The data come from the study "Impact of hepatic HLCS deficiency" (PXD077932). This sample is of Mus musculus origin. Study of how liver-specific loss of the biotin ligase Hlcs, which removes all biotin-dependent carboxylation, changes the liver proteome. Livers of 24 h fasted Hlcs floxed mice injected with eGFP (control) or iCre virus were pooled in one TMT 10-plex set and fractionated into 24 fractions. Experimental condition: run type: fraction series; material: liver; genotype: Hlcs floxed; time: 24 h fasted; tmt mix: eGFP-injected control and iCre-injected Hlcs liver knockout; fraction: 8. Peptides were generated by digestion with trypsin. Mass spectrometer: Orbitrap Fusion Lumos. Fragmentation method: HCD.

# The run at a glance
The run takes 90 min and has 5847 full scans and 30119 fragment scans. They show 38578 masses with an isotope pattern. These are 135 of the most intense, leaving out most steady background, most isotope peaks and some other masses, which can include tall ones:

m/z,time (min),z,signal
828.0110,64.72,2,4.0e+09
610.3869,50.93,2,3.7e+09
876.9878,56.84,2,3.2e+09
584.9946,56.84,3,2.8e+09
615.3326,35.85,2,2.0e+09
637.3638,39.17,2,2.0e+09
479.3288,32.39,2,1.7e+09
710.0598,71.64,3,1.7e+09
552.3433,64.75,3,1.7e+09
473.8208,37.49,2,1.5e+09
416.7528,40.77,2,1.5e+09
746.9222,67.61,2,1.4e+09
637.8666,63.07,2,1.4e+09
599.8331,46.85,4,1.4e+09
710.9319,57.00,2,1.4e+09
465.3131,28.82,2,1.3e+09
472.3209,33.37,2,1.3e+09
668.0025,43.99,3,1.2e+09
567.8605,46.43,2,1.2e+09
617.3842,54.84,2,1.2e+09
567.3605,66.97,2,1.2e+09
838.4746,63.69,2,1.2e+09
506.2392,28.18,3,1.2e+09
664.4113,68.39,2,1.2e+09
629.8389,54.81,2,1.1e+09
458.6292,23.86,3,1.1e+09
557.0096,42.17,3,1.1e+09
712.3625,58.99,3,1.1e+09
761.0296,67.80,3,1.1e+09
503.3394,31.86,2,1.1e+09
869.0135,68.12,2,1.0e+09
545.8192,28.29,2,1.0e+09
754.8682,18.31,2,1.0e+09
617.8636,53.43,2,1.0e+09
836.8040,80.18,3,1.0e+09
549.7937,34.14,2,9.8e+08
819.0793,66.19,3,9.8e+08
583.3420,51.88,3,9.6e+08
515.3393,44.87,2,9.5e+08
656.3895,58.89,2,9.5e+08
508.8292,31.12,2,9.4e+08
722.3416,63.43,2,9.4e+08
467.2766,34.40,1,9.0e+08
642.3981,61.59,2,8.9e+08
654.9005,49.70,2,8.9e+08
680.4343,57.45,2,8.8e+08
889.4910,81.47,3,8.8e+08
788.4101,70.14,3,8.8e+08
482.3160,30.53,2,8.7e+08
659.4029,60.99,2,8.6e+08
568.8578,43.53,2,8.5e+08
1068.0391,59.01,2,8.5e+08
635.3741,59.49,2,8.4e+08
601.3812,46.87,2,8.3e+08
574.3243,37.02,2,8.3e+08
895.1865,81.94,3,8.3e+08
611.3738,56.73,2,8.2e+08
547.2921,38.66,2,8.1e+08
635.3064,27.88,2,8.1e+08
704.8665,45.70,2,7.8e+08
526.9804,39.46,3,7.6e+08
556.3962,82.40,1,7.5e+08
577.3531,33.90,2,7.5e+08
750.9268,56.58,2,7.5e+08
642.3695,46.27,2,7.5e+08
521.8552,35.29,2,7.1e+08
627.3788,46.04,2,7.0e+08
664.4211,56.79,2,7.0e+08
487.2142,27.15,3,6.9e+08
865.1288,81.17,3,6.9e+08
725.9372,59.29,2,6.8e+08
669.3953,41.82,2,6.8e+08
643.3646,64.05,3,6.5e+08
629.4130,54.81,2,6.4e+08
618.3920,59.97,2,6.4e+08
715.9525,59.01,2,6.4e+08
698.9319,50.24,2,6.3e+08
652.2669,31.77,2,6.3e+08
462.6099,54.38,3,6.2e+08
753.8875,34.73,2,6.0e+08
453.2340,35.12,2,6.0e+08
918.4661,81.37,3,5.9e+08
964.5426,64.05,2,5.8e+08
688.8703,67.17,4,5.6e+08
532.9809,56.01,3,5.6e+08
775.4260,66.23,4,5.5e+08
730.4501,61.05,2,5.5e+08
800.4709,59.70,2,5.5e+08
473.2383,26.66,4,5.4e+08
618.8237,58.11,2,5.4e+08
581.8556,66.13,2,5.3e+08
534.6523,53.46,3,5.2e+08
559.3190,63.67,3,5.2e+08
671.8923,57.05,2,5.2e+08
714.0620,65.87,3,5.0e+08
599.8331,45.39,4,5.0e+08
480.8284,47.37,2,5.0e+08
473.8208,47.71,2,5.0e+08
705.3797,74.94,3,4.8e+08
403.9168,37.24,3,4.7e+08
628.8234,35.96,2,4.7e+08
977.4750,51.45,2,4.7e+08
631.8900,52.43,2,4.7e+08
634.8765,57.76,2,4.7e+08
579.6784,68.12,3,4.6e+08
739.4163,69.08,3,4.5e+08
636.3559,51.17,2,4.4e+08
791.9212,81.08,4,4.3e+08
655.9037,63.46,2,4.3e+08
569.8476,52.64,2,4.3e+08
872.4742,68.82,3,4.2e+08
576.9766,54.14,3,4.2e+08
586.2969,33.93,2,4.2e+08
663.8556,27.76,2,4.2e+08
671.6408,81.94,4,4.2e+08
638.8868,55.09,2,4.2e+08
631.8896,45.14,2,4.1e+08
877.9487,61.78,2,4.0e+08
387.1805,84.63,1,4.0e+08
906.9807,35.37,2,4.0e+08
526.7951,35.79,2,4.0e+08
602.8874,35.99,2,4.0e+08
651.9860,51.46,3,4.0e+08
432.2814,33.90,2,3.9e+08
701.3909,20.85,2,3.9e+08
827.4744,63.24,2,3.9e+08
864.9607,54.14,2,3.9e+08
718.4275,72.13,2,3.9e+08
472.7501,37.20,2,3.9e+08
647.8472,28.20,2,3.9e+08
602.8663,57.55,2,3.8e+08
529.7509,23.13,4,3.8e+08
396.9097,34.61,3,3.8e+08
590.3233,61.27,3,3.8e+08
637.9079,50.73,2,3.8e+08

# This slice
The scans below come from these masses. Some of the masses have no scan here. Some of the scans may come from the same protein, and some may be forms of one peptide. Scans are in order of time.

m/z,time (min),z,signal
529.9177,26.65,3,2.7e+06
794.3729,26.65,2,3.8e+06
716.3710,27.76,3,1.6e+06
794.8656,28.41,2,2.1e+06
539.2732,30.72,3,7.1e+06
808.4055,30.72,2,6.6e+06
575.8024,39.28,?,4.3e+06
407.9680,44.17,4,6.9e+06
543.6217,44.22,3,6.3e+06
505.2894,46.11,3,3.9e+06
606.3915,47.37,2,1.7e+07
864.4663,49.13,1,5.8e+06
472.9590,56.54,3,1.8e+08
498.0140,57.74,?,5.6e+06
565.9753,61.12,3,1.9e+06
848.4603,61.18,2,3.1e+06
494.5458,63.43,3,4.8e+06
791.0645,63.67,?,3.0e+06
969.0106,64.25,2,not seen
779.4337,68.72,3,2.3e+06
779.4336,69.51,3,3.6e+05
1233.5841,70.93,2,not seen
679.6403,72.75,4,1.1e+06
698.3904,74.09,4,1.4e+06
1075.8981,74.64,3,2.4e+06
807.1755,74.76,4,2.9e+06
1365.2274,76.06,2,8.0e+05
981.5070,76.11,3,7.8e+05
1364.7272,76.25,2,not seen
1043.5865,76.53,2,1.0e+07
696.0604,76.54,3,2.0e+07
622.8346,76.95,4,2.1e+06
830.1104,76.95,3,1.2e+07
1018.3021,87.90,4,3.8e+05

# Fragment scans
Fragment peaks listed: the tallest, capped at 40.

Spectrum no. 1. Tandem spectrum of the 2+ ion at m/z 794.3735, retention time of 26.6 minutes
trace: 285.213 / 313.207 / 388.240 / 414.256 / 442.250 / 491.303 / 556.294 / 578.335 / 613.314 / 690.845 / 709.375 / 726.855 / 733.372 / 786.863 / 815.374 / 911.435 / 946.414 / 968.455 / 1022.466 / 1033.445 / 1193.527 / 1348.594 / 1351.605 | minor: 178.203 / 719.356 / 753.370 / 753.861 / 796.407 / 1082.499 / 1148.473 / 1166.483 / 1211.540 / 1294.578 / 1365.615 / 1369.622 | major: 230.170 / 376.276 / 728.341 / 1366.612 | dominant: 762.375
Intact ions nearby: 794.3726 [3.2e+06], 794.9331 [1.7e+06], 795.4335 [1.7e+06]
Match: (tmt)-M(ox)ENGDSMSDK(tmt)
Match probability: 0.99
Alternatives: -
Peak annotations: tag ion = 230.170 | y1 = 376.276 | b2-64 = 442.250 | y2 = 491.303 | b3-64 = 556.294 | y3 = 578.335 | b4-64 = 613.314 | y4 = 709.375 | b5-64 = 728.341 | p-64(2+) = 762.375 | y5 = 796.407 | b6-64 = 815.374 | y6 = 911.435 | b7-64 = 946.414 | y7 = 968.455 | b8-64 = 1033.445 | y8 = 1082.499 | b9-64 = 1148.473 | y9-18 = 1193.527 | y9 = 1211.540

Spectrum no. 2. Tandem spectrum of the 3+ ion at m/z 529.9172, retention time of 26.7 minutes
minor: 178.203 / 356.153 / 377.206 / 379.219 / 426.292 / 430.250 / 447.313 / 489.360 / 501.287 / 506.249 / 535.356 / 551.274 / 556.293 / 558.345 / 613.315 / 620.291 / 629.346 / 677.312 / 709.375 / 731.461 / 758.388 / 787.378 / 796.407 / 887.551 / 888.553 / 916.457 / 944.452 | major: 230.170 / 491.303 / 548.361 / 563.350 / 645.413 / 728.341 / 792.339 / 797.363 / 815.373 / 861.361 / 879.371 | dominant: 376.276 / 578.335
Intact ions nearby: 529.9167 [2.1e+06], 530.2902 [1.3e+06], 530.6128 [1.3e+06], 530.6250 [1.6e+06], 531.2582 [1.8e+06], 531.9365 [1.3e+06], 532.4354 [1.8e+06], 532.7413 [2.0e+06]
The same neutral mass as scan 1, in a different charge state and at about the same time. Shared peaks include that scan's y1, y2, y3, y4 and y5.
Match: (tmt)-M(ox)ENGDSMSDK(tmt)
Match probability: 0.99
Alternatives: -
Peak annotations: tag ion = 230.170 | y1 = 376.276 | b1 = 377.206 | y2 = 491.303 | b2 = 506.249 | b3-64 = 556.293 | y3 = 578.335 | b4-64 = 613.315 | b3 = 620.291 | b4 = 677.312 | y4 = 709.375 | b5-64 = 728.341 | b5 = 792.339 | y5 = 796.407 | b6-64 = 815.373 | b6-18 = 861.361 | b6 = 879.371
Further peaks fit a co-eluting peptide: (tmt)-AEAQEGEPTAK(tmt) (3+, m/z 530.29): b2 = 430.250 | y2 = 447.313 | b3 = 501.287 | y3 = 548.361 | b4 = 629.346 | y4 = 645.413 | b5 = 758.388 | b7 = 944.452

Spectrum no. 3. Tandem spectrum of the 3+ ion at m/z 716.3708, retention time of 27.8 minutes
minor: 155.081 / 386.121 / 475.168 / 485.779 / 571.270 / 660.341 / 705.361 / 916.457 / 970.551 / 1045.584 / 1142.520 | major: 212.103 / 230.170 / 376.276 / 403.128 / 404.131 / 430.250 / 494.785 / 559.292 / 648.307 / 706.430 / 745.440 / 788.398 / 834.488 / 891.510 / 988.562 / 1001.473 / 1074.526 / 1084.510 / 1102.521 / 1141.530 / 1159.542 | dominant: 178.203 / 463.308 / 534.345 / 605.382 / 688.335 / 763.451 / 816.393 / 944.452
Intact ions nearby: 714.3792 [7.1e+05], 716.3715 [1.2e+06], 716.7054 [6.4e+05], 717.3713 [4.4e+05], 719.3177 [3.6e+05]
Match: (tmt)-AEEEQQGTGPGAGTAASK(tmt)
Match probability: 0.99
Alternatives: -
Peak annotations: int(GP) = 155.081 | int(GPG) = 212.103 | tag ion = 230.170 | y1 = 376.276 | b2 = 430.250 | y2 = 463.308 | y9-18(2+) = 485.779 | y9(2+) = 494.785 | y3 = 534.345 | b3 = 559.292 | y4 = 605.382 | a4 = 660.341 | b4 = 688.335 | y5 = 706.430 | y6-18 = 745.440 | y6 = 763.451 | a5 = 788.398 | b5 = 816.393 | y7 = 834.488 | y8 = 891.510 | a6 = 916.457 | b6 = 944.452 | y9-18 = 970.551 | y9 = 988.562 | b7 = 1001.473 | y10 = 1045.584 | a8 = 1074.526 | b8-18 = 1084.510 | b8 = 1102.521 | b9-18 = 1141.530 | b9-17 = 1142.520 | b9 = 1159.542

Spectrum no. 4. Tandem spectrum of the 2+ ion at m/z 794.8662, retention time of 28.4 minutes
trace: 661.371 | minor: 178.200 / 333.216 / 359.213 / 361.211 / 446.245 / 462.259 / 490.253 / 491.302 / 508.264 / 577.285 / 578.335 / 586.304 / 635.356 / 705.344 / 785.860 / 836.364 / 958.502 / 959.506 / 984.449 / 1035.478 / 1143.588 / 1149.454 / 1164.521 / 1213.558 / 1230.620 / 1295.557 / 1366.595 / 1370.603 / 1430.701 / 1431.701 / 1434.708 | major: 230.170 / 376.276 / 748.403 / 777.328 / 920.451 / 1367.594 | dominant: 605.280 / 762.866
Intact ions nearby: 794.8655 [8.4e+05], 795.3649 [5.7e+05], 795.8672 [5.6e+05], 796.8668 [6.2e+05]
Compared with scan 1, the neutral mass is about 0.99 Da heavier. Shared peaks include that scan's y1, y2 and y3.
Match: (tmt)-MEN(deam)GDSM(ox)SDK(tmt)
Match probability: 0.99
Alternatives: -
Peak annotations: tag ion = 230.170 | a1 = 333.216 | b1 = 361.211 | y1 = 376.276 | a2 = 462.259 | b2 = 490.253 | y2 = 491.302 | a3 = 577.285 | y3 = 578.335 | b3 = 605.280 | y4-64 = 661.371 | y5-64 = 748.403 | p-64(2+) = 762.866 | b5 = 777.328 | p-18(2+) = 785.860 | y7-64 = 920.451 | y7 = 984.449 | y8-64 = 1035.478 | b9-64 = 1149.454 | y9-64 = 1164.521

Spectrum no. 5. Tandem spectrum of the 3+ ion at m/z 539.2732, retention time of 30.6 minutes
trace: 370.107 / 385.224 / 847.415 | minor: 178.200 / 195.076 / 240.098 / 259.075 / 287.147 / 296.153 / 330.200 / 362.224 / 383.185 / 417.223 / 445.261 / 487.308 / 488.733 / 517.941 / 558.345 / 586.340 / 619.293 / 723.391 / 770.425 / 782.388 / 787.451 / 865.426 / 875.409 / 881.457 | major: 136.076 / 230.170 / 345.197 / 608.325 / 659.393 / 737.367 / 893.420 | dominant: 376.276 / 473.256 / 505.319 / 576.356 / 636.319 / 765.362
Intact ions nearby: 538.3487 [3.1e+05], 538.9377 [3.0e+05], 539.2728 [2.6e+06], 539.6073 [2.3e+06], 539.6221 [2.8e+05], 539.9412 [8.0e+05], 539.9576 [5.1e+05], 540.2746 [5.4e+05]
Match: (tmt)-DQYEQM(ox)AEK(tmt)
Match probability: 0.99
Alternatives: -
Peak annotations: immonium Y = 136.076 | tag ion = 230.170 | b1 = 345.197 | y1 = 376.276 | y5-18(2+) = 417.223 | a2 = 445.261 | b2 = 473.256 | y2-18 = 487.308 | y2 = 505.319 | p-64(3+) = 517.941 | y3-18 = 558.345 | y3 = 576.356 | a3 = 608.325 | b3-17 = 619.293 | b3 = 636.319 | y4-64 = 659.393 | y4 = 723.391 | a4 = 737.367 | b4 = 765.362 | y5-64 = 787.451 | a5 = 865.426 | b5-18 = 875.409 | b5 = 893.420

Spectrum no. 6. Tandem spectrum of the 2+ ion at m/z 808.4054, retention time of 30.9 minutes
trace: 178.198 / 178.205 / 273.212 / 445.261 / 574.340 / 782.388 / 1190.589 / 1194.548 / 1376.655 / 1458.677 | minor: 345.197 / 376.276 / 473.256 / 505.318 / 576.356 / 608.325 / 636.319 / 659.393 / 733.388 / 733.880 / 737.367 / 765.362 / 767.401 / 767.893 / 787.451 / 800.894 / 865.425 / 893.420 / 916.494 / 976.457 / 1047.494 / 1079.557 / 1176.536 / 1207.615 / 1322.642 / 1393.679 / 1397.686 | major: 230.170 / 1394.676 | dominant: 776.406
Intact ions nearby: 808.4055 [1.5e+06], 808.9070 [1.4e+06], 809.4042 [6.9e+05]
The same neutral mass as scan 5, at another charge and at about the same time. The peaks in common include that scan's b1, b2, b3, b4, b5, y1, y2 and y3.
Match: (tmt)-DQYEQM(ox)AEK(tmt)
Match probability: 0.99
Alternatives: -
Peak annotations: tag ion = 230.170 | b1 = 345.197 | y1 = 376.276 | a2 = 445.261 | b2 = 473.256 | y2 = 505.318 | y3 = 576.356 | a3 = 608.325 | b3 = 636.319 | y4-64 = 659.393 | a4 = 737.367 | b4 = 765.362 | p-64(2+) = 776.406 | y5-64 = 787.451 | a5 = 865.425 | b5 = 893.420 | y6-64 = 916.494 | b6-64 = 976.457 | b7-64 = 1047.494 | y7-64 = 1079.557 | b8-64 = 1176.536 | y8-64 = 1207.615

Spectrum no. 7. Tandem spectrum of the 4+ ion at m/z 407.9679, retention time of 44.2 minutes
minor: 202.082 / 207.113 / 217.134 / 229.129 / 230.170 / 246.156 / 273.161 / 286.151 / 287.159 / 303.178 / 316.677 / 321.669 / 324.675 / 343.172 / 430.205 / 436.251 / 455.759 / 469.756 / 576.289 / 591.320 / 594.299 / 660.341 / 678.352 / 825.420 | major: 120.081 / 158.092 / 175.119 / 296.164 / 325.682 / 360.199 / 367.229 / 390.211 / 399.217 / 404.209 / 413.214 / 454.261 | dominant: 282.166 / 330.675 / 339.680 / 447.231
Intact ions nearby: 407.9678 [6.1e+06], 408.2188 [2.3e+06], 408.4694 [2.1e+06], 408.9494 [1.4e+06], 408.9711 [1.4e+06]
Match: (tmt)-HSHSFLPFSGGAR
Match probability: 0.99
Alternatives: -
Peak annotations: immonium F = 120.081 | y1-17 = 158.092 | y1 = 175.119 | int(SGG) = 202.082 | y2-17 = 229.129 | tag ion = 230.170 | y2 = 246.156 | y3-17 = 286.151 | b3-18(2+) = 287.159 | b3(2+) = 296.164 | y3 = 303.178 | b4-18(2+) = 330.675 | b4(2+) = 339.680 | y4-17 = 343.172 | y4 = 360.199 | b1 = 367.229 | b5-18(2+) = 404.209 | b5(2+) = 413.214 | y5-17 = 430.205 | b2-18 = 436.251 | y5 = 447.231 | b2 = 454.261 | b6(2+) = 469.756 | y6-18 = 576.289 | b3 = 591.320 | y6 = 594.299 | b4-18 = 660.341 | b4 = 678.352 | b5 = 825.420

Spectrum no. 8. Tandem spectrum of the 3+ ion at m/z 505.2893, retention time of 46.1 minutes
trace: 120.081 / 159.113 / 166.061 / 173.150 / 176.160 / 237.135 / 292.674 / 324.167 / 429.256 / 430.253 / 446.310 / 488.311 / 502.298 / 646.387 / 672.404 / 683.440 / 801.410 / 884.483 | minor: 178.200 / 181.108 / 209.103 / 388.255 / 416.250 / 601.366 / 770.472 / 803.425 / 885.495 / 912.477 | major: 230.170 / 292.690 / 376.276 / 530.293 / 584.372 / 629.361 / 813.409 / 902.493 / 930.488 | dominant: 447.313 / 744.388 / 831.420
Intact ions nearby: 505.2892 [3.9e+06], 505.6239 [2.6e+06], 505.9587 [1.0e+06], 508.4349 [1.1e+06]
Match: (tmt)-WNVDSVHAK(tmt)
Match probability: 0.99
Alternatives: -
Peak annotations: int(HA-28) = 181.108 | int(HA) = 209.103 | tag ion = 230.170 | int(VH) = 237.135 | y3(2+) = 292.690 | int(SVH) = 324.167 | y1 = 376.276 | a1 = 388.255 | b1 = 416.250 | y2 = 447.313 | a2 = 502.298 | b2 = 530.293 | y3 = 584.372 | a3 = 601.366 | b3 = 629.361 | y4 = 683.440 | b4 = 744.388 | y5 = 770.472 | a5 = 803.425 | b5-18 = 813.409 | b5 = 831.420 | y6 = 885.495 | a6 = 902.493 | b6-18 = 912.477 | b6 = 930.488

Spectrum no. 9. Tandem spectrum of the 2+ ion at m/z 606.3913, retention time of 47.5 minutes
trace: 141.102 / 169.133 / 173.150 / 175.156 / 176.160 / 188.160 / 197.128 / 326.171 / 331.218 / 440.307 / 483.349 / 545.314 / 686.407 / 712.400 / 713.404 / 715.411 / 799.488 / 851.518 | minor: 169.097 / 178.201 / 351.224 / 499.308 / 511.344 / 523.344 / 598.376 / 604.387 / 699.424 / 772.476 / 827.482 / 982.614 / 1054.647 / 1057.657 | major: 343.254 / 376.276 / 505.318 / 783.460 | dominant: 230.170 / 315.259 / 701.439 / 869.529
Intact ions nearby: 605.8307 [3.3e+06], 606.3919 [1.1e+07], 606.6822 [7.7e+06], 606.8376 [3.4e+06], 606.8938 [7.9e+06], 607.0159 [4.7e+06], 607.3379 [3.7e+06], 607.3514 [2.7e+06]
Match: (tmt)-IPAPVEK(tmt)
Match probability: 0.99
Alternatives: -
Peak annotations: int(PA-28) = 141.102 | int(PA) = 169.097 | int(PV-28) = 169.133 | int(PV) = 197.128 | tag ion = 230.170 | a1 = 315.259 | int(PVE) = 326.171 | b1 = 343.254 | y4(2+) = 351.224 | y1 = 376.276 | b2 = 440.307 | a3 = 483.349 | y2 = 505.318 | b3 = 511.344 | y3 = 604.387 | y4 = 701.439 | y5 = 772.476 | y6-18 = 851.518 | y6 = 869.529

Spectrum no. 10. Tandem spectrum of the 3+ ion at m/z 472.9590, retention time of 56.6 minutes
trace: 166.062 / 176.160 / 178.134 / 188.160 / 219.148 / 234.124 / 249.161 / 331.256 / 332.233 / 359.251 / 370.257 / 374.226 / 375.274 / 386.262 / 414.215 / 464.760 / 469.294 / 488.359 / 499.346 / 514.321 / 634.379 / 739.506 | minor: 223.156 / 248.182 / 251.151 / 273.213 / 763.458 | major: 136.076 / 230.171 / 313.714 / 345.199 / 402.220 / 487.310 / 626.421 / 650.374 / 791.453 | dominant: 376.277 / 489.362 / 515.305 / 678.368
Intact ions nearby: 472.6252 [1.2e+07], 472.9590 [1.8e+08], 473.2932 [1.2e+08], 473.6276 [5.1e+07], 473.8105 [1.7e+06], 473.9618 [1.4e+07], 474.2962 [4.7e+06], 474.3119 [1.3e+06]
Match: (tmt)-N(deam)GIYLHLK(tmt)
Match probability: 0.99
Alternatives: -
Peak annotations: immonium Y = 136.076 | int(LH-28) = 223.156 | tag ion = 230.171 | int(LH) = 251.151 | y3(2+) = 313.714 | b1 = 345.199 | y1-17 = 359.251 | y4(2+) = 370.257 | a2 = 374.226 | y1 = 376.277 | b2 = 402.220 | int(YLH) = 414.215 | b6(2+) = 464.760 | a3 = 487.310 | y2 = 489.362 | b3 = 515.305 | y3 = 626.421 | a4 = 650.374 | b4 = 678.368 | y4 = 739.506 | a5 = 763.458 | b5 = 791.453

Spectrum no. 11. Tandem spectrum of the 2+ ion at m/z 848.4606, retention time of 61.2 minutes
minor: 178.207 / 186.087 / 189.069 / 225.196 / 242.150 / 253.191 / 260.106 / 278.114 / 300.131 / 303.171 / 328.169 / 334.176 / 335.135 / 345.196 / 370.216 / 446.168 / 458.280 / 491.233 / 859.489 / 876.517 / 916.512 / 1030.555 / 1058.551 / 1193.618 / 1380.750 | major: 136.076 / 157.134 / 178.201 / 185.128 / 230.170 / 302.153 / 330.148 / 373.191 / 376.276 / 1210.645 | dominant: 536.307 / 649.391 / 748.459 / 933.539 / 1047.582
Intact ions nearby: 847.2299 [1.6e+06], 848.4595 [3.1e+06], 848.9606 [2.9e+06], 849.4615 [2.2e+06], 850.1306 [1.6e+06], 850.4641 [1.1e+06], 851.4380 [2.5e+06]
Match: ALMGLYNGQVLC(cam)K(tmt)
Match probability: 0.99
Alternatives: -
Peak annotations: immonium Y = 136.076 | a2 = 157.134 | b2 = 185.128 | int(GQ) = 186.087 | int(MG) = 189.069 | tag ion = 230.170 | int(YN) = 278.114 | int(NGQ) = 300.131 | int(LMG) = 302.153 | int(GLY) = 334.176 | int(YNG) = 335.135 | a4 = 345.196 | b4 = 373.191 | y1 = 376.276 | y2 = 536.307 | y3 = 649.391 | y4 = 748.459 | y5-17 = 859.489 | y5 = 876.517 | y6-17 = 916.512 | y6 = 933.539 | y7-17 = 1030.555 | y7 = 1047.582 | y8-17 = 1193.618 | y8 = 1210.645 | y10 = 1380.750

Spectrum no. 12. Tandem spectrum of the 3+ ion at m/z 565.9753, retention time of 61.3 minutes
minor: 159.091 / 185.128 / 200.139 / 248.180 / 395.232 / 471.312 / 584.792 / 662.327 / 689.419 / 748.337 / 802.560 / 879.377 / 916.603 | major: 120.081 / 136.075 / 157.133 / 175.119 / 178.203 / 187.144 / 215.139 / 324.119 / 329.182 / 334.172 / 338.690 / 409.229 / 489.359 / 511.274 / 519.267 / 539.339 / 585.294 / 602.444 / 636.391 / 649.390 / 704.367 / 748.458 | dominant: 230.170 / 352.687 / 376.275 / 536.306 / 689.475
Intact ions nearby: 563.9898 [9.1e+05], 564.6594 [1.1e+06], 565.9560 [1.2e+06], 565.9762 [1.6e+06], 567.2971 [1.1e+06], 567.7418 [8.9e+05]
Same neutral mass as scan 11, in a different charge state and at about the same time. Recurring here: that scan's b2, y1, y2, y3 and y4.
Match: ALMGLYNGQVLC(cam)K(tmt)
Match probability: 0.90
Alternatives: -
Peak annotations: immonium Y = 136.075 | a2 = 157.133 | b2 = 185.128 | tag ion = 230.170 | y1 = 376.275 | y2 = 536.306 | y3 = 649.390 | y4 = 748.458

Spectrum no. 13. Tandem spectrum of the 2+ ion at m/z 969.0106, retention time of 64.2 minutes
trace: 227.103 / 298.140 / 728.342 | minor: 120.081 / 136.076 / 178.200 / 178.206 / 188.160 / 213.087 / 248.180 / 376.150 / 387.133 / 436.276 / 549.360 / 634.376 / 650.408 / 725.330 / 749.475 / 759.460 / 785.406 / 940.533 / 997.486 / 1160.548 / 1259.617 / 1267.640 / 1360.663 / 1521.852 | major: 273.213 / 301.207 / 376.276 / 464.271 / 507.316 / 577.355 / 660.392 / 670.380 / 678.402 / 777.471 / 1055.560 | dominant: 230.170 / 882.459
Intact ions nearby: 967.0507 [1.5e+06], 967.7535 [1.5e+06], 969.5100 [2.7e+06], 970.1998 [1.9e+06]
Match: (tmt)-AYLTVYDPDYMK(tmt)
Match probability: 0.99
Alternatives: -
Peak annotations: immonium Y = 136.076 | int(DP) = 213.087 | tag ion = 230.170 | a1 = 273.213 | b1 = 301.207 | int(YDP) = 376.150 | y1 = 376.276 | a2 = 436.276 | b2 = 464.271 | y2 = 507.316 | a3 = 549.360 | b3 = 577.355 | a4 = 650.408 | b4-18 = 660.392 | y3 = 670.380 | b4 = 678.402 | a5 = 749.475 | b5-18 = 759.460 | b5 = 777.471 | y4 = 785.406 | y5 = 882.459 | b6 = 940.533 | y6 = 997.486 | b7 = 1055.560 | y7 = 1160.548 | y8 = 1259.617 | b9 = 1267.640 | y9 = 1360.663

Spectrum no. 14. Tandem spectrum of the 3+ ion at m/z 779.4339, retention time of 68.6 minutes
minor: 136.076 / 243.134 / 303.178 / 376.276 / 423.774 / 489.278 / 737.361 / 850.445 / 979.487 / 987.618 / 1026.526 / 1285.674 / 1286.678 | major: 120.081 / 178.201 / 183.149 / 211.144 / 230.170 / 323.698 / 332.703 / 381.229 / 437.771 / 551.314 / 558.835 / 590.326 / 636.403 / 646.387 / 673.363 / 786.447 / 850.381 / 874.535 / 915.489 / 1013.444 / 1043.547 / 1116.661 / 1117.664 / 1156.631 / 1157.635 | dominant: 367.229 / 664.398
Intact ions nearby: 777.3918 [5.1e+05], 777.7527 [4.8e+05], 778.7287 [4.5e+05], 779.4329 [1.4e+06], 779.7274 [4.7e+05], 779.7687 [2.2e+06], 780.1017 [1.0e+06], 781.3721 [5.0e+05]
Match: (tmt)-HPSLPLLELQEIM(ox)TSVAGR
Match probability: 0.99
Alternatives: -
Peak annotations: int(LP-28) = 183.149 | int(LP) = 211.144 | tag ion = 230.170 | int(LE) = 243.134 | y3 = 303.178 | b4-18(2+) = 323.698 | b4(2+) = 332.703 | b1 = 367.229 | b5(2+) = 381.229 | b6(2+) = 437.771 | y5 = 489.278 | b3 = 551.314 | b8(2+) = 558.835 | y6 = 590.326 | a4 = 636.403 | b4-18 = 646.387 | b4 = 664.398 | y7-64 = 673.363 | y7 = 737.361 | y8-64 = 786.447 | y8 = 850.445 | b6 = 874.535 | y9-64 = 915.489 | y9 = 979.487 | b7 = 987.618 | y10-64 = 1043.547 | b8 = 1116.661 | b8+i = 1117.664 | y11-64 = 1156.631 | y11-64+i = 1157.635 | y12-64 = 1285.674 | y12-64+i = 1286.678

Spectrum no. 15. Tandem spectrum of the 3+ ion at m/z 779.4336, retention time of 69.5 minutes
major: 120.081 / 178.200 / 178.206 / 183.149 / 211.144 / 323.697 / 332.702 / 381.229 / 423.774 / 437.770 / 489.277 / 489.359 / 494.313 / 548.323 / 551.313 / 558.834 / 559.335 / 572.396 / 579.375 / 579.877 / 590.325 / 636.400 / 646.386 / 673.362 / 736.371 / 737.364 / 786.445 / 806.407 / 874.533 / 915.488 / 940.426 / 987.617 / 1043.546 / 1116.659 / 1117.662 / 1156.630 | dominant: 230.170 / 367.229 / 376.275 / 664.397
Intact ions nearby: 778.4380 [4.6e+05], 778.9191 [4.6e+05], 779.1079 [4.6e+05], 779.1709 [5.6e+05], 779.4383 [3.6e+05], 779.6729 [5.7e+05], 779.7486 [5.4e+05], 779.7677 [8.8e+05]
Same precursor as scan 14. Recurring here: scan 14's b6, b6(2+), b7, b8, b8(2+), y5, y6 and y7.
Match: (tmt)-HPSLPLLELQEIM(ox)TSVAGR
Match probability: 0.99
Alternatives: -
Peak annotations: int(LP-28) = 183.149 | int(LP) = 211.144 | tag ion = 230.170 | b4-18(2+) = 323.697 | b4(2+) = 332.702 | b1 = 367.229 | b5(2+) = 381.229 | b6(2+) = 437.770 | y5 = 489.277 | b7(2+) = 494.313 | b3 = 551.313 | b8(2+) = 558.834 | b8(2+)+i = 559.335 | y6 = 590.325 | a4 = 636.400 | b4-18 = 646.386 | b4 = 664.397 | y7-64 = 673.362 | y7 = 737.364 | y8-64 = 786.445 | b6 = 874.533 | y9-64 = 915.488 | b7 = 987.617 | y10-64 = 1043.546 | b8 = 1116.659 | b8+i = 1117.662 | y11-64 = 1156.630

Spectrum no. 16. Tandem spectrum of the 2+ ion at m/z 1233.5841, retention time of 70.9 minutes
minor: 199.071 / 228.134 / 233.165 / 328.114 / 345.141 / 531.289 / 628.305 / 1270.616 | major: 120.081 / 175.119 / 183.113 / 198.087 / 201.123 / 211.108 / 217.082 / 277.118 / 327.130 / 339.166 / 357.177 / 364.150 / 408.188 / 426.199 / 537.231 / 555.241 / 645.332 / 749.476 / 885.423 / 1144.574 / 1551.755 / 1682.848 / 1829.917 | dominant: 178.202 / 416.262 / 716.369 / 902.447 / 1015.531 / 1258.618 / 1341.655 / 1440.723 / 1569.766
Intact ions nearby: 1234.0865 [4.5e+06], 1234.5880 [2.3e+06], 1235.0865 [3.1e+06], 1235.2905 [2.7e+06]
Match: EVQSEFIEVM(ox)NEIWANDQIR
Match probability: 0.99
Alternatives: -
Peak annotations: immonium F = 120.081 | y1 = 175.119 | int(SE-18) = 199.071 | a2 = 201.123 | b2-18 = 211.108 | int(SE) = 217.082 | int(VQ) = 228.134 | int(EF) = 277.118 | int(QSE-18) = 327.130 | b3-18 = 339.166 | int(QSE) = 345.141 | b3 = 357.177 | int(SEF) = 364.150 | y3 = 416.262 | b4-18 = 426.199 | y4 = 531.289 | b5-18 = 555.241 | y5-17 = 628.305 | y5 = 645.332 | y6 = 716.369 | y7-17 = 885.423 | y7 = 902.447 | y8 = 1015.531 | y9 = 1144.574 | y10 = 1258.618 | y11-64 = 1341.655 | y12-64 = 1440.723 | y13-64 = 1569.766 | y14-64 = 1682.848 | y15-64 = 1829.917

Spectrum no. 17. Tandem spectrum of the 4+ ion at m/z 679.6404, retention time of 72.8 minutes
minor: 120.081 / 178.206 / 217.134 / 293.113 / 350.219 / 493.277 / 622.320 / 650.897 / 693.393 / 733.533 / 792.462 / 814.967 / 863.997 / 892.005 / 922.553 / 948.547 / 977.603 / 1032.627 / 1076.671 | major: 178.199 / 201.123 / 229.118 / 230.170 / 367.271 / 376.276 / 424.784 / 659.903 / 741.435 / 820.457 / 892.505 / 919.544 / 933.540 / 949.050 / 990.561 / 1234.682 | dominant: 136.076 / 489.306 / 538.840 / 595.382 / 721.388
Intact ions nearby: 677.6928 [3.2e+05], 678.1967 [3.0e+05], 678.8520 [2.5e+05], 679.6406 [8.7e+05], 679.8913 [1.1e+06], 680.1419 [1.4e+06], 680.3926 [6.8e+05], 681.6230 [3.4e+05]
Match: VEELLHVIGPFYEIVEDK(tmt)K(tmt)
Match probability: 0.99
Alternatives: -
Peak annotations: immonium F = 120.081 | immonium Y = 136.076 | a2 = 201.123 | b2 = 229.118 | tag ion = 230.170 | int(YE) = 293.113 | int(LHV) = 350.219 | y2(2+) = 367.271 | y1 = 376.276 | y3(2+) = 424.784 | y4(2+) = 489.306 | int(ELLH) = 493.277 | y5(2+) = 538.840 | y6(2+) = 595.382 | y7-18(2+) = 650.897 | y7(2+) = 659.903 | a6 = 693.393 | b6 = 721.388 | y2 = 733.533 | y8(2+) = 741.435 | a7 = 792.462 | y9(2+) = 814.967 | b7 = 820.457 | y11(2+) = 892.005 | y11(2+)+i = 892.505 | b8 = 933.540 | y12(2+) = 948.547 | y12(2+)+i = 949.050 | y4 = 977.603 | b9 = 990.561 | y5 = 1076.671 | b11 = 1234.682

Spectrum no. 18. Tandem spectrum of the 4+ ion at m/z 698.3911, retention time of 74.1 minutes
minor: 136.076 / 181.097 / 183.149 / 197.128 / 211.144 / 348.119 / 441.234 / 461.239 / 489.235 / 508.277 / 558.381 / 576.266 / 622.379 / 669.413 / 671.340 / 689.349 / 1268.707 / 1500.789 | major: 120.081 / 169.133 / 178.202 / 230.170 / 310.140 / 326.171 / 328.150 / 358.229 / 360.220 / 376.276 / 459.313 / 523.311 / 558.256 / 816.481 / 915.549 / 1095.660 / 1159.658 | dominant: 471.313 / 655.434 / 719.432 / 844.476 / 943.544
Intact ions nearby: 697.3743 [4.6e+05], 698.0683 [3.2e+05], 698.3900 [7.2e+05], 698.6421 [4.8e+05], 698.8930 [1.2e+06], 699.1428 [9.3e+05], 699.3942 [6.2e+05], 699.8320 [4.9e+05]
Match: (tmt)-QLPEFVPLDYSIPTEIPVM(ox)K(tmt)
Match probability: 0.99
Alternatives: -
Peak annotations: immonium F = 120.081 | immonium Y = 136.076 | int(VP-28) = 169.133 | int(LP-28) = 183.149 | int(VP) = 197.128 | int(LP) = 211.144 | tag ion = 230.170 | int(PTE-18) = 310.140 | int(PLD) = 326.171 | int(PTE) = 328.150 | b1 = 358.229 | y4(2+) = 360.220 | y1 = 376.276 | int(IPTE) = 441.234 | y2-64 = 459.313 | int(YSIP) = 461.239 | b2 = 471.313 | int(PLDY) = 489.235 | y2 = 523.311 | y3-64 = 558.381 | int(PLDYS) = 576.266 | y3 = 622.379 | y4-64 = 655.434 | int(PLDYSI) = 689.349 | y4 = 719.432 | a5 = 816.481 | b5 = 844.476 | a6 = 915.549 | b6 = 943.544 | y8-64 = 1095.660 | y8 = 1159.658 | b9 = 1268.707 | b11-18 = 1500.789

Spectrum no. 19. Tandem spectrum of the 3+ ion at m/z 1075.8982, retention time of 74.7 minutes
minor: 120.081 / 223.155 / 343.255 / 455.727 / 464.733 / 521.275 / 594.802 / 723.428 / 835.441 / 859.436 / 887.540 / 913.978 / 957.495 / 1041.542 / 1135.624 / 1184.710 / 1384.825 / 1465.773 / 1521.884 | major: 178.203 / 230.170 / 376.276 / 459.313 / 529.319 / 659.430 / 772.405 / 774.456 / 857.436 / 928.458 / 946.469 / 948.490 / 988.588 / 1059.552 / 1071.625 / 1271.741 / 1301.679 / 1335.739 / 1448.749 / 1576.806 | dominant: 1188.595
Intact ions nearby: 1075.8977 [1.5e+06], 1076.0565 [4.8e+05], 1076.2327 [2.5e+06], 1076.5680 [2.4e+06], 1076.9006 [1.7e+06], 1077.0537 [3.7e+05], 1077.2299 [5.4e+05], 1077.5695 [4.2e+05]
Match: (tmt)-LADQDSSIEIFQHISLM(ox)TLDTVM(ox)K(tmt)
Match probability: 0.99
Alternatives: -
Peak annotations: immonium F = 120.081 | tag ion = 230.170 | b1 = 343.255 | y1 = 376.276 | y2-64 = 459.313 | b3 = 529.319 | y4-64 = 659.430 | y4 = 723.428 | b5 = 772.405 | y5-64 = 774.456 | b13(2+) = 857.436 | b6 = 859.436 | y6-64 = 887.540 | b14(2+) = 913.978 | b7-18 = 928.458 | b7 = 946.469 | b15-18(2+) = 948.490 | b15(2+) = 957.495 | y7-64 = 988.588 | b8-18 = 1041.542 | b8 = 1059.552 | y8-64 = 1135.624 | b9 = 1188.595 | b10 = 1301.679 | y10-64 = 1335.739 | b11 = 1448.749 | b12 = 1576.806

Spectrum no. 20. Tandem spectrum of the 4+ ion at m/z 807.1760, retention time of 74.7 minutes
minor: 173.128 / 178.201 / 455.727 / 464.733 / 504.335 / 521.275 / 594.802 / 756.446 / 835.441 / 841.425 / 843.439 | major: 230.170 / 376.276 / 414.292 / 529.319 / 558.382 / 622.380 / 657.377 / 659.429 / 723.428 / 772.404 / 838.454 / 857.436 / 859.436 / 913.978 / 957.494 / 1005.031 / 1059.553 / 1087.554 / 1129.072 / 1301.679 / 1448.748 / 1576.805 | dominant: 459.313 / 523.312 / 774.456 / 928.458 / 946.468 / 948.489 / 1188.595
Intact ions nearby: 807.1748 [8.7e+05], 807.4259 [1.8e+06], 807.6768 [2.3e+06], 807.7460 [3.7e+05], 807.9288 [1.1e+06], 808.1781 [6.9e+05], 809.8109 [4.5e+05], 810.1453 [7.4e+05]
The same neutral mass as scan 19, in a different charge state and at about the same time. Shared peaks include scan 19's b10, b11, b12, b13(2+), b14(2+), b15(2+), y1 and y4.
Match: (tmt)-LADQDSSIEIFQHISLM(ox)TLDTVM(ox)K(tmt)
Match probability: 0.99
Alternatives: -
Peak annotations: tag ion = 230.170 | y1 = 376.276 | b2 = 414.292 | y2-64 = 459.313 | y2 = 523.312 | b3 = 529.319 | y3-64 = 558.382 | y3 = 622.380 | b4 = 657.377 | y4-64 = 659.429 | y4 = 723.428 | b5 = 772.404 | y5-64 = 774.456 | y5 = 838.454 | b6-18 = 841.425 | b13(2+) = 857.436 | b6 = 859.436 | b14(2+) = 913.978 | b7-18 = 928.458 | b7 = 946.468 | b15-18(2+) = 948.489 | b15(2+) = 957.494 | b16-18(2+) = 1005.031 | b8 = 1059.553 | b17(2+) = 1087.554 | b18-18(2+) = 1129.072 | b9 = 1188.595 | b10 = 1301.679 | b11 = 1448.748 | b12 = 1576.805

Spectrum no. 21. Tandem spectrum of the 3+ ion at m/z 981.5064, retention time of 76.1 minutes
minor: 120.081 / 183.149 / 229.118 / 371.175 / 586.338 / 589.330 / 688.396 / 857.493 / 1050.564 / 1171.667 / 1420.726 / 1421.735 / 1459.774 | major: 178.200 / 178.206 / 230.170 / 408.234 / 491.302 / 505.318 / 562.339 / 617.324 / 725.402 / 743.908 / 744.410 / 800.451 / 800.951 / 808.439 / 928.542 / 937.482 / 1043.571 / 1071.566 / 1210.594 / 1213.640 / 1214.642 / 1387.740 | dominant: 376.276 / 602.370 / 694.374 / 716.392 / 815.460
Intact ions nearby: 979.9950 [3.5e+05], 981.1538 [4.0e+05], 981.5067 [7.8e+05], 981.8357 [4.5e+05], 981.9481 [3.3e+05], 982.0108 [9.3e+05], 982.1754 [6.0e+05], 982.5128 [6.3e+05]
Match: (tmt)-GGSWVVLDSTINPLC(cam)IEM(ox)YADK(tmt)
Match probability: 0.90
Alternatives: -
Peak annotations: tag ion = 230.170 | int(PLC(cam)) = 371.175 | y1 = 376.276 | y2 = 491.302 | y3 = 562.339 | a4 = 589.330 | b4 = 617.324 | a5 = 688.396 | b5 = 716.392 | y4 = 725.402 | y5-64 = 808.439 | b6 = 815.460 | b7 = 928.542 | y6-64 = 937.482 | b8 = 1043.571 | y7-64 = 1050.564 | y8-64 = 1210.594 | b10-18 = 1213.640 | y10-64 = 1420.726 | y10-64+i = 1421.735

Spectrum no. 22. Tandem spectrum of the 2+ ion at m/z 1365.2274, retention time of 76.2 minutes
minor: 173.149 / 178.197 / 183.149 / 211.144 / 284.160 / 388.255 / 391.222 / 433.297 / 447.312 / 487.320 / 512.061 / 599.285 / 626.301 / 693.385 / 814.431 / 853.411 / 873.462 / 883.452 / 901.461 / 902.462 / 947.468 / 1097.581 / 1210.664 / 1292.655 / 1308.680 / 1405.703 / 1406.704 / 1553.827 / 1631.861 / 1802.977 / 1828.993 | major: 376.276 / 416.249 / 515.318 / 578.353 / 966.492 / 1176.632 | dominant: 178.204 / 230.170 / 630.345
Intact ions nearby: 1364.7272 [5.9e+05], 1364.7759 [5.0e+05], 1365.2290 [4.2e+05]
Match: (tmt)-WVDPSSPVLLNDPILC(cam)DMAK(tmt) picked at isotope +1
Match probability: 0.99
Alternatives: -
Peak annotations: int(PI-28) = 183.149 | int(PI) = 211.144 | tag ion = 230.170 | int(SPV) = 284.160 | y1 = 376.276 | a1 = 388.255 | b1 = 416.249 | y2 = 447.312 | a2 = 487.320 | b2 = 515.318 | y3 = 578.353 | int(PILC(cam)D) = 599.285 | b3 = 630.345 | y4 = 693.385 | b5 = 814.431 | y5 = 853.411 | a6 = 873.462 | b6-18 = 883.452 | b6 = 901.461 | b6+i = 902.462 | y6 = 966.492 | b8 = 1097.581 | y8 = 1176.632 | b9 = 1210.664 | y10 = 1405.703 | y10+i = 1406.704 | y12 = 1631.861

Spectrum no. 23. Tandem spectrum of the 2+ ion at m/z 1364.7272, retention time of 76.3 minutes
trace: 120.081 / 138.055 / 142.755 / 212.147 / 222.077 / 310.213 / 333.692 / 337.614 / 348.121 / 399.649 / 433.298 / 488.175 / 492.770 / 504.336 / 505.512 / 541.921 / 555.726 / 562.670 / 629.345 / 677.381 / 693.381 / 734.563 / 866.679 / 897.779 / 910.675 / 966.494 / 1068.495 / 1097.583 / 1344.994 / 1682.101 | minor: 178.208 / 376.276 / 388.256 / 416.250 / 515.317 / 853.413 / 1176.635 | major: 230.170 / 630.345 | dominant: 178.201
Match: (tmt)-WVDPSSPVLLNDPILC(cam)DMAK(tmt)
Match probability: 0.90
Alternatives: -
Peak annotations: tag ion = 230.170 | int(PVL) = 310.213 | y1 = 376.276 | a1 = 388.256 | b1 = 416.250 | b2 = 515.317 | b3 = 630.345 | y4 = 693.381 | y5 = 853.413 | y6 = 966.494 | b8 = 1097.583 | y8 = 1176.635

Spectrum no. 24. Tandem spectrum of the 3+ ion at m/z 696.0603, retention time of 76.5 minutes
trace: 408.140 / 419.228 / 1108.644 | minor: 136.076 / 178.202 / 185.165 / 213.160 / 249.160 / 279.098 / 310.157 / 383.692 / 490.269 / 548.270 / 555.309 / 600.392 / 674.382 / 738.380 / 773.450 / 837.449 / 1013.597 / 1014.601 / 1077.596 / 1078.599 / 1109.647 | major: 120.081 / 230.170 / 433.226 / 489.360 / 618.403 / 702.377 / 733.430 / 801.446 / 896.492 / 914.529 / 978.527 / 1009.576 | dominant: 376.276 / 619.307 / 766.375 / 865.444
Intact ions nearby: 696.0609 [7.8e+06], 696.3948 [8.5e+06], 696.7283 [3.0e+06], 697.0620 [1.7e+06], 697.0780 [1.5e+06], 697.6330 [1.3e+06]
Match: (tmt)-GM(ox)GGAFVLVLYDEIK(tmt)
Match probability: 0.99
Alternatives: -
Peak annotations: immonium F = 120.081 | immonium Y = 136.076 | int(VL-28) = 185.165 | int(VL) = 213.160 | tag ion = 230.170 | int(YD) = 279.098 | y1 = 376.276 | int(YDE) = 408.140 | y2 = 489.360 | b4 = 548.270 | b5-64 = 555.309 | y3-18 = 600.392 | y3 = 618.403 | b5 = 619.307 | b6-64 = 702.377 | y4 = 733.430 | a6 = 738.380 | b6 = 766.375 | b7-64 = 801.446 | a7 = 837.449 | b7 = 865.444 | y5 = 896.492 | b8-64 = 914.529 | b8 = 978.527 | y6 = 1009.576 | b9-64 = 1013.597 | b9-64+i = 1014.601 | b9 = 1077.596 | b9+i = 1078.599 | y7 = 1108.644 | y7+i = 1109.647

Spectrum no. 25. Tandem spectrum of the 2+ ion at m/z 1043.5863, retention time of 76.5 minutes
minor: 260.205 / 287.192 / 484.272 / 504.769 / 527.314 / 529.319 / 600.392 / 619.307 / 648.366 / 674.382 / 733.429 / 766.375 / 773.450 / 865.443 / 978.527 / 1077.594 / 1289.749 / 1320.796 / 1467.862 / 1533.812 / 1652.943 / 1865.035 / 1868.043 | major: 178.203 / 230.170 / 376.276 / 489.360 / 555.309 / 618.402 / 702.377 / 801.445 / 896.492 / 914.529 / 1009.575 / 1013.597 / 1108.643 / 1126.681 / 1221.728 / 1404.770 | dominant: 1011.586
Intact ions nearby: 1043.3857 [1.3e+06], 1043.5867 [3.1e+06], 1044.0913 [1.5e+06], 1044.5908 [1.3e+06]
The same neutral mass as scan 24, at another charge and at about the same time. The peaks in common include that scan's b9, y1, y2, y3, y4, y5, y6 and y7.
Match: (tmt)-GM(ox)GGAFVLVLYDEIK(tmt)
Match probability: 0.99
Alternatives: -
Peak annotations: tag ion = 230.170 | b1 = 287.192 | y1 = 376.276 | b4-64 = 484.272 | y2 = 489.360 | b5-64 = 555.309 | y3-18 = 600.392 | y3 = 618.402 | b5 = 619.307 | b6-64 = 702.377 | y4 = 733.429 | b6 = 766.375 | b7-64 = 801.445 | b7 = 865.443 | y5 = 896.492 | b8-64 = 914.529 | b8 = 978.527 | y6 = 1009.575 | p-64(2+) = 1011.586 | b9-64 = 1013.597 | b9 = 1077.594 | y7 = 1108.643 | b10-64 = 1126.681 | y8 = 1221.728 | b11-64 = 1289.749 | y9 = 1320.796 | b12-64 = 1404.770 | y10 = 1467.862 | b13-64 = 1533.812 | y13 = 1652.943

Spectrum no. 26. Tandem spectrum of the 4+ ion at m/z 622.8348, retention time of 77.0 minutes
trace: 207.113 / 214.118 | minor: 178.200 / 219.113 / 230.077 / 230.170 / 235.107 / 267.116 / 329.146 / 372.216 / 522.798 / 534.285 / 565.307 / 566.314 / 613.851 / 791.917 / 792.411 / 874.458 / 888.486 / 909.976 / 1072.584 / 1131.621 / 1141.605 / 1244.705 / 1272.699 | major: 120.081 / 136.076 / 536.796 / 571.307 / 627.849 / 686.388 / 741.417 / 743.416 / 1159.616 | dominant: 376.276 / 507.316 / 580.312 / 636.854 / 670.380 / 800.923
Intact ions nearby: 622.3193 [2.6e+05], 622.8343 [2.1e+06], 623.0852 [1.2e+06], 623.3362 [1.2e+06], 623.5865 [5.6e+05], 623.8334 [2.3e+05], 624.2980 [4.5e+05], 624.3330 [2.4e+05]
Match: (tmt)-RLEDLSESIVNDFAYMK(tmt)
Match probability: 0.99
Alternatives: -
Peak annotations: immonium F = 120.081 | immonium Y = 136.076 | int(AY-28) = 207.113 | int(VN) = 214.118 | int(FA) = 219.113 | int(ND) = 230.077 | tag ion = 230.170 | int(AY) = 235.107 | int(VND) = 329.146 | b4(2+) = 372.216 | y1 = 376.276 | y2 = 507.316 | b7(2+) = 536.796 | b8-18(2+) = 571.307 | b8(2+) = 580.312 | b9-18(2+) = 627.849 | b9(2+) = 636.854 | y3 = 670.380 | b10(2+) = 686.388 | y4 = 741.417 | b12-18(2+) = 791.917 | b12-17(2+) = 792.411 | b12(2+) = 800.923 | b13(2+) = 874.458 | y5 = 888.486 | b14(2+) = 909.976 | b7 = 1072.584 | a8 = 1131.621 | b8-18 = 1141.605 | b8 = 1159.616 | a9 = 1244.705 | b9 = 1272.699

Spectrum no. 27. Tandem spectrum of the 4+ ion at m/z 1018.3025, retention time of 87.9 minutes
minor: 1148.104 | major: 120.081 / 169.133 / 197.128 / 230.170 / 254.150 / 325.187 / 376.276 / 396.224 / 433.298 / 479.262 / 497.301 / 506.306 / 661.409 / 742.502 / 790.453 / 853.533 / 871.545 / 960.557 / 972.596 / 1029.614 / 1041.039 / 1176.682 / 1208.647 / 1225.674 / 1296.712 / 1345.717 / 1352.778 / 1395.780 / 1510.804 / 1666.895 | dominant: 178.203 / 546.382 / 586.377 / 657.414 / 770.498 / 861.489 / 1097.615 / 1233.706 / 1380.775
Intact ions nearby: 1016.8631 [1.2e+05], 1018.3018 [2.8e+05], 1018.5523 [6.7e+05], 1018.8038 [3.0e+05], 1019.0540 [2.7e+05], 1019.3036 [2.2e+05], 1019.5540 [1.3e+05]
Match: K(tmt)LDALTTGFGFPVGAATLADEVGVDVAQHVAEDLGK(tmt)
Match probability: 0.99
Alternatives: -
Peak annotations: immonium F = 120.081 | int(PV-28) = 169.133 | int(PV) = 197.128 | tag ion = 230.170 | int(PVG) = 254.150 | int(PVGA) = 325.187 | y1 = 376.276 | int(PVGAA) = 396.224 | y2 = 433.298 | b8-18(2+) = 506.306 | y3 = 546.382 | b3 = 586.377 | b4 = 657.414 | y4 = 661.409 | a5 = 742.502 | b5 = 770.498 | y5 = 790.453 | b6-18 = 853.533 | y6 = 861.489 | b6 = 871.545 | y7 = 960.557 | b7 = 972.596 | b8 = 1029.614 | y18(2+) = 1041.039 | y8 = 1097.615 | y20(2+) = 1148.104 | b9 = 1176.682 | y9-17 = 1208.647 | y9 = 1225.674 | b10 = 1233.706 | y10 = 1296.712 | y25(2+) = 1345.717 | a11 = 1352.778 | b11 = 1380.775 | y11 = 1395.780 | y12 = 1510.804 | y14 = 1666.895

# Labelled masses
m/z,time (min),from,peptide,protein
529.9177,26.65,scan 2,(tmt)-M(ox)ENGDSMSDK(tmt),Cyp4a10
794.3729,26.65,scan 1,(tmt)-M(ox)ENGDSMSDK(tmt),Cyp4a10
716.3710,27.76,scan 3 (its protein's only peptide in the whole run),(tmt)-AEEEQQGTGPGAGTAASK(tmt),Arhgap45 (rests on one peptide)
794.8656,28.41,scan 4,(tmt)-MEN(deam)GDSM(ox)SDK(tmt),Cyp4a10
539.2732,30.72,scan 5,(tmt)-DQYEQM(ox)AEK(tmt),"KRT16 of Homo sapiens (or a close relative), a contaminant"
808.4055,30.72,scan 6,(tmt)-DQYEQM(ox)AEK(tmt),"KRT16 of Homo sapiens (or a close relative), a contaminant"
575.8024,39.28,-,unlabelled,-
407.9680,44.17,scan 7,(tmt)-HSHSFLPFSGGAR,Cyp4a10 (or a close relative)
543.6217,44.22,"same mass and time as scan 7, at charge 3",(tmt)-HSHSFLPFSGGAR,Cyp4a10 (or a close relative)
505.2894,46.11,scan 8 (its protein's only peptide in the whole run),(tmt)-WNVDSVHAK(tmt),Parva (rests on one peptide)
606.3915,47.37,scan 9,(tmt)-IPAPVEK(tmt),Acacb
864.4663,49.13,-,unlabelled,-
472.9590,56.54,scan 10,(tmt)-N(deam)GIYLHLK(tmt),Cyp4a10
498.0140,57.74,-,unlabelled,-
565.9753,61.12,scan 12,ALMGLYNGQVLC(cam)K(tmt),Hadha
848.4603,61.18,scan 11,ALMGLYNGQVLC(cam)K(tmt),Hadha
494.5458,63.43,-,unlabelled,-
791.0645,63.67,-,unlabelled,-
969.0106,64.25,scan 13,(tmt)-AYLTVYDPDYMK(tmt),Cyp4a10
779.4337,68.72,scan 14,(tmt)-HPSLPLLELQEIM(ox)TSVAGR,Acacb
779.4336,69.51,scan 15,(tmt)-HPSLPLLELQEIM(ox)TSVAGR,Acacb
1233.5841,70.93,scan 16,EVQSEFIEVM(ox)NEIWANDQIR,Hadha
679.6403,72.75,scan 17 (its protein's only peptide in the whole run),VEELLHVIGPFYEIVEDK(tmt)K(tmt),Acbd5 (rests on one peptide)
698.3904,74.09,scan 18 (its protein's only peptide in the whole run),(tmt)-QLPEFVPLDYSIPTEIPVM(ox)K(tmt),Mrps30 (rests on one peptide)
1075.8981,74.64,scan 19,(tmt)-LADQDSSIEIFQHISLM(ox)TLDTVM(ox)K(tmt),Cyp4a10
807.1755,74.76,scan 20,(tmt)-LADQDSSIEIFQHISLM(ox)TLDTVM(ox)K(tmt),Cyp4a10
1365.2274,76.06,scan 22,(tmt)-WVDPSSPVLLNDPILC(cam)DMAK(tmt) picked at isotope +1,Akr1c19
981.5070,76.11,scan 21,(tmt)-GGSWVVLDSTINPLC(cam)IEM(ox)YADK(tmt),Acacb
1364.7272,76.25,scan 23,(tmt)-WVDPSSPVLLNDPILC(cam)DMAK(tmt),Akr1c19
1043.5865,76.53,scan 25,(tmt)-GM(ox)GGAFVLVLYDEIK(tmt),Slc25a5 (or a close relative)
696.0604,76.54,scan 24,(tmt)-GM(ox)GGAFVLVLYDEIK(tmt),Slc25a5 (or a close relative)
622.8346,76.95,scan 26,(tmt)-RLEDLSESIVNDFAYMK(tmt),Tmed10
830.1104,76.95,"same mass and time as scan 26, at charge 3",(tmt)-RLEDLSESIVNDFAYMK(tmt),Tmed10
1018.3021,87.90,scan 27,K(tmt)LDALTTGFGFPVGAATLADEVGVDVAQHVAEDLGK(tmt),Hadha

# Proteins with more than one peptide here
- Scans 1, 2, 4, 7, 10, 13, 19 and 20: 5 peptides of Cytochrome P450 4A10 (Cyp4a10, O88833). These scans cover residues 94-105, 175-198, 299-308, 442-454 and 499-506 of its 509 residues. 1 of the peptides could also come from a close relative.
- Scans 9, 14, 15 and 21: 3 peptides of Acetyl-CoA carboxylase 2 (Acacb, E9Q4Z2). These scans cover residues 1024-1049 and 2191-2212 of its 2448 residues.
- Scans 11, 12, 16 and 27: 3 peptides of Trifunctional enzyme subunit alpha, mitochondrial (Hadha, Q8BMS1). These scans cover residues 67-86, 338-350 and 570-605 of its 763 residues.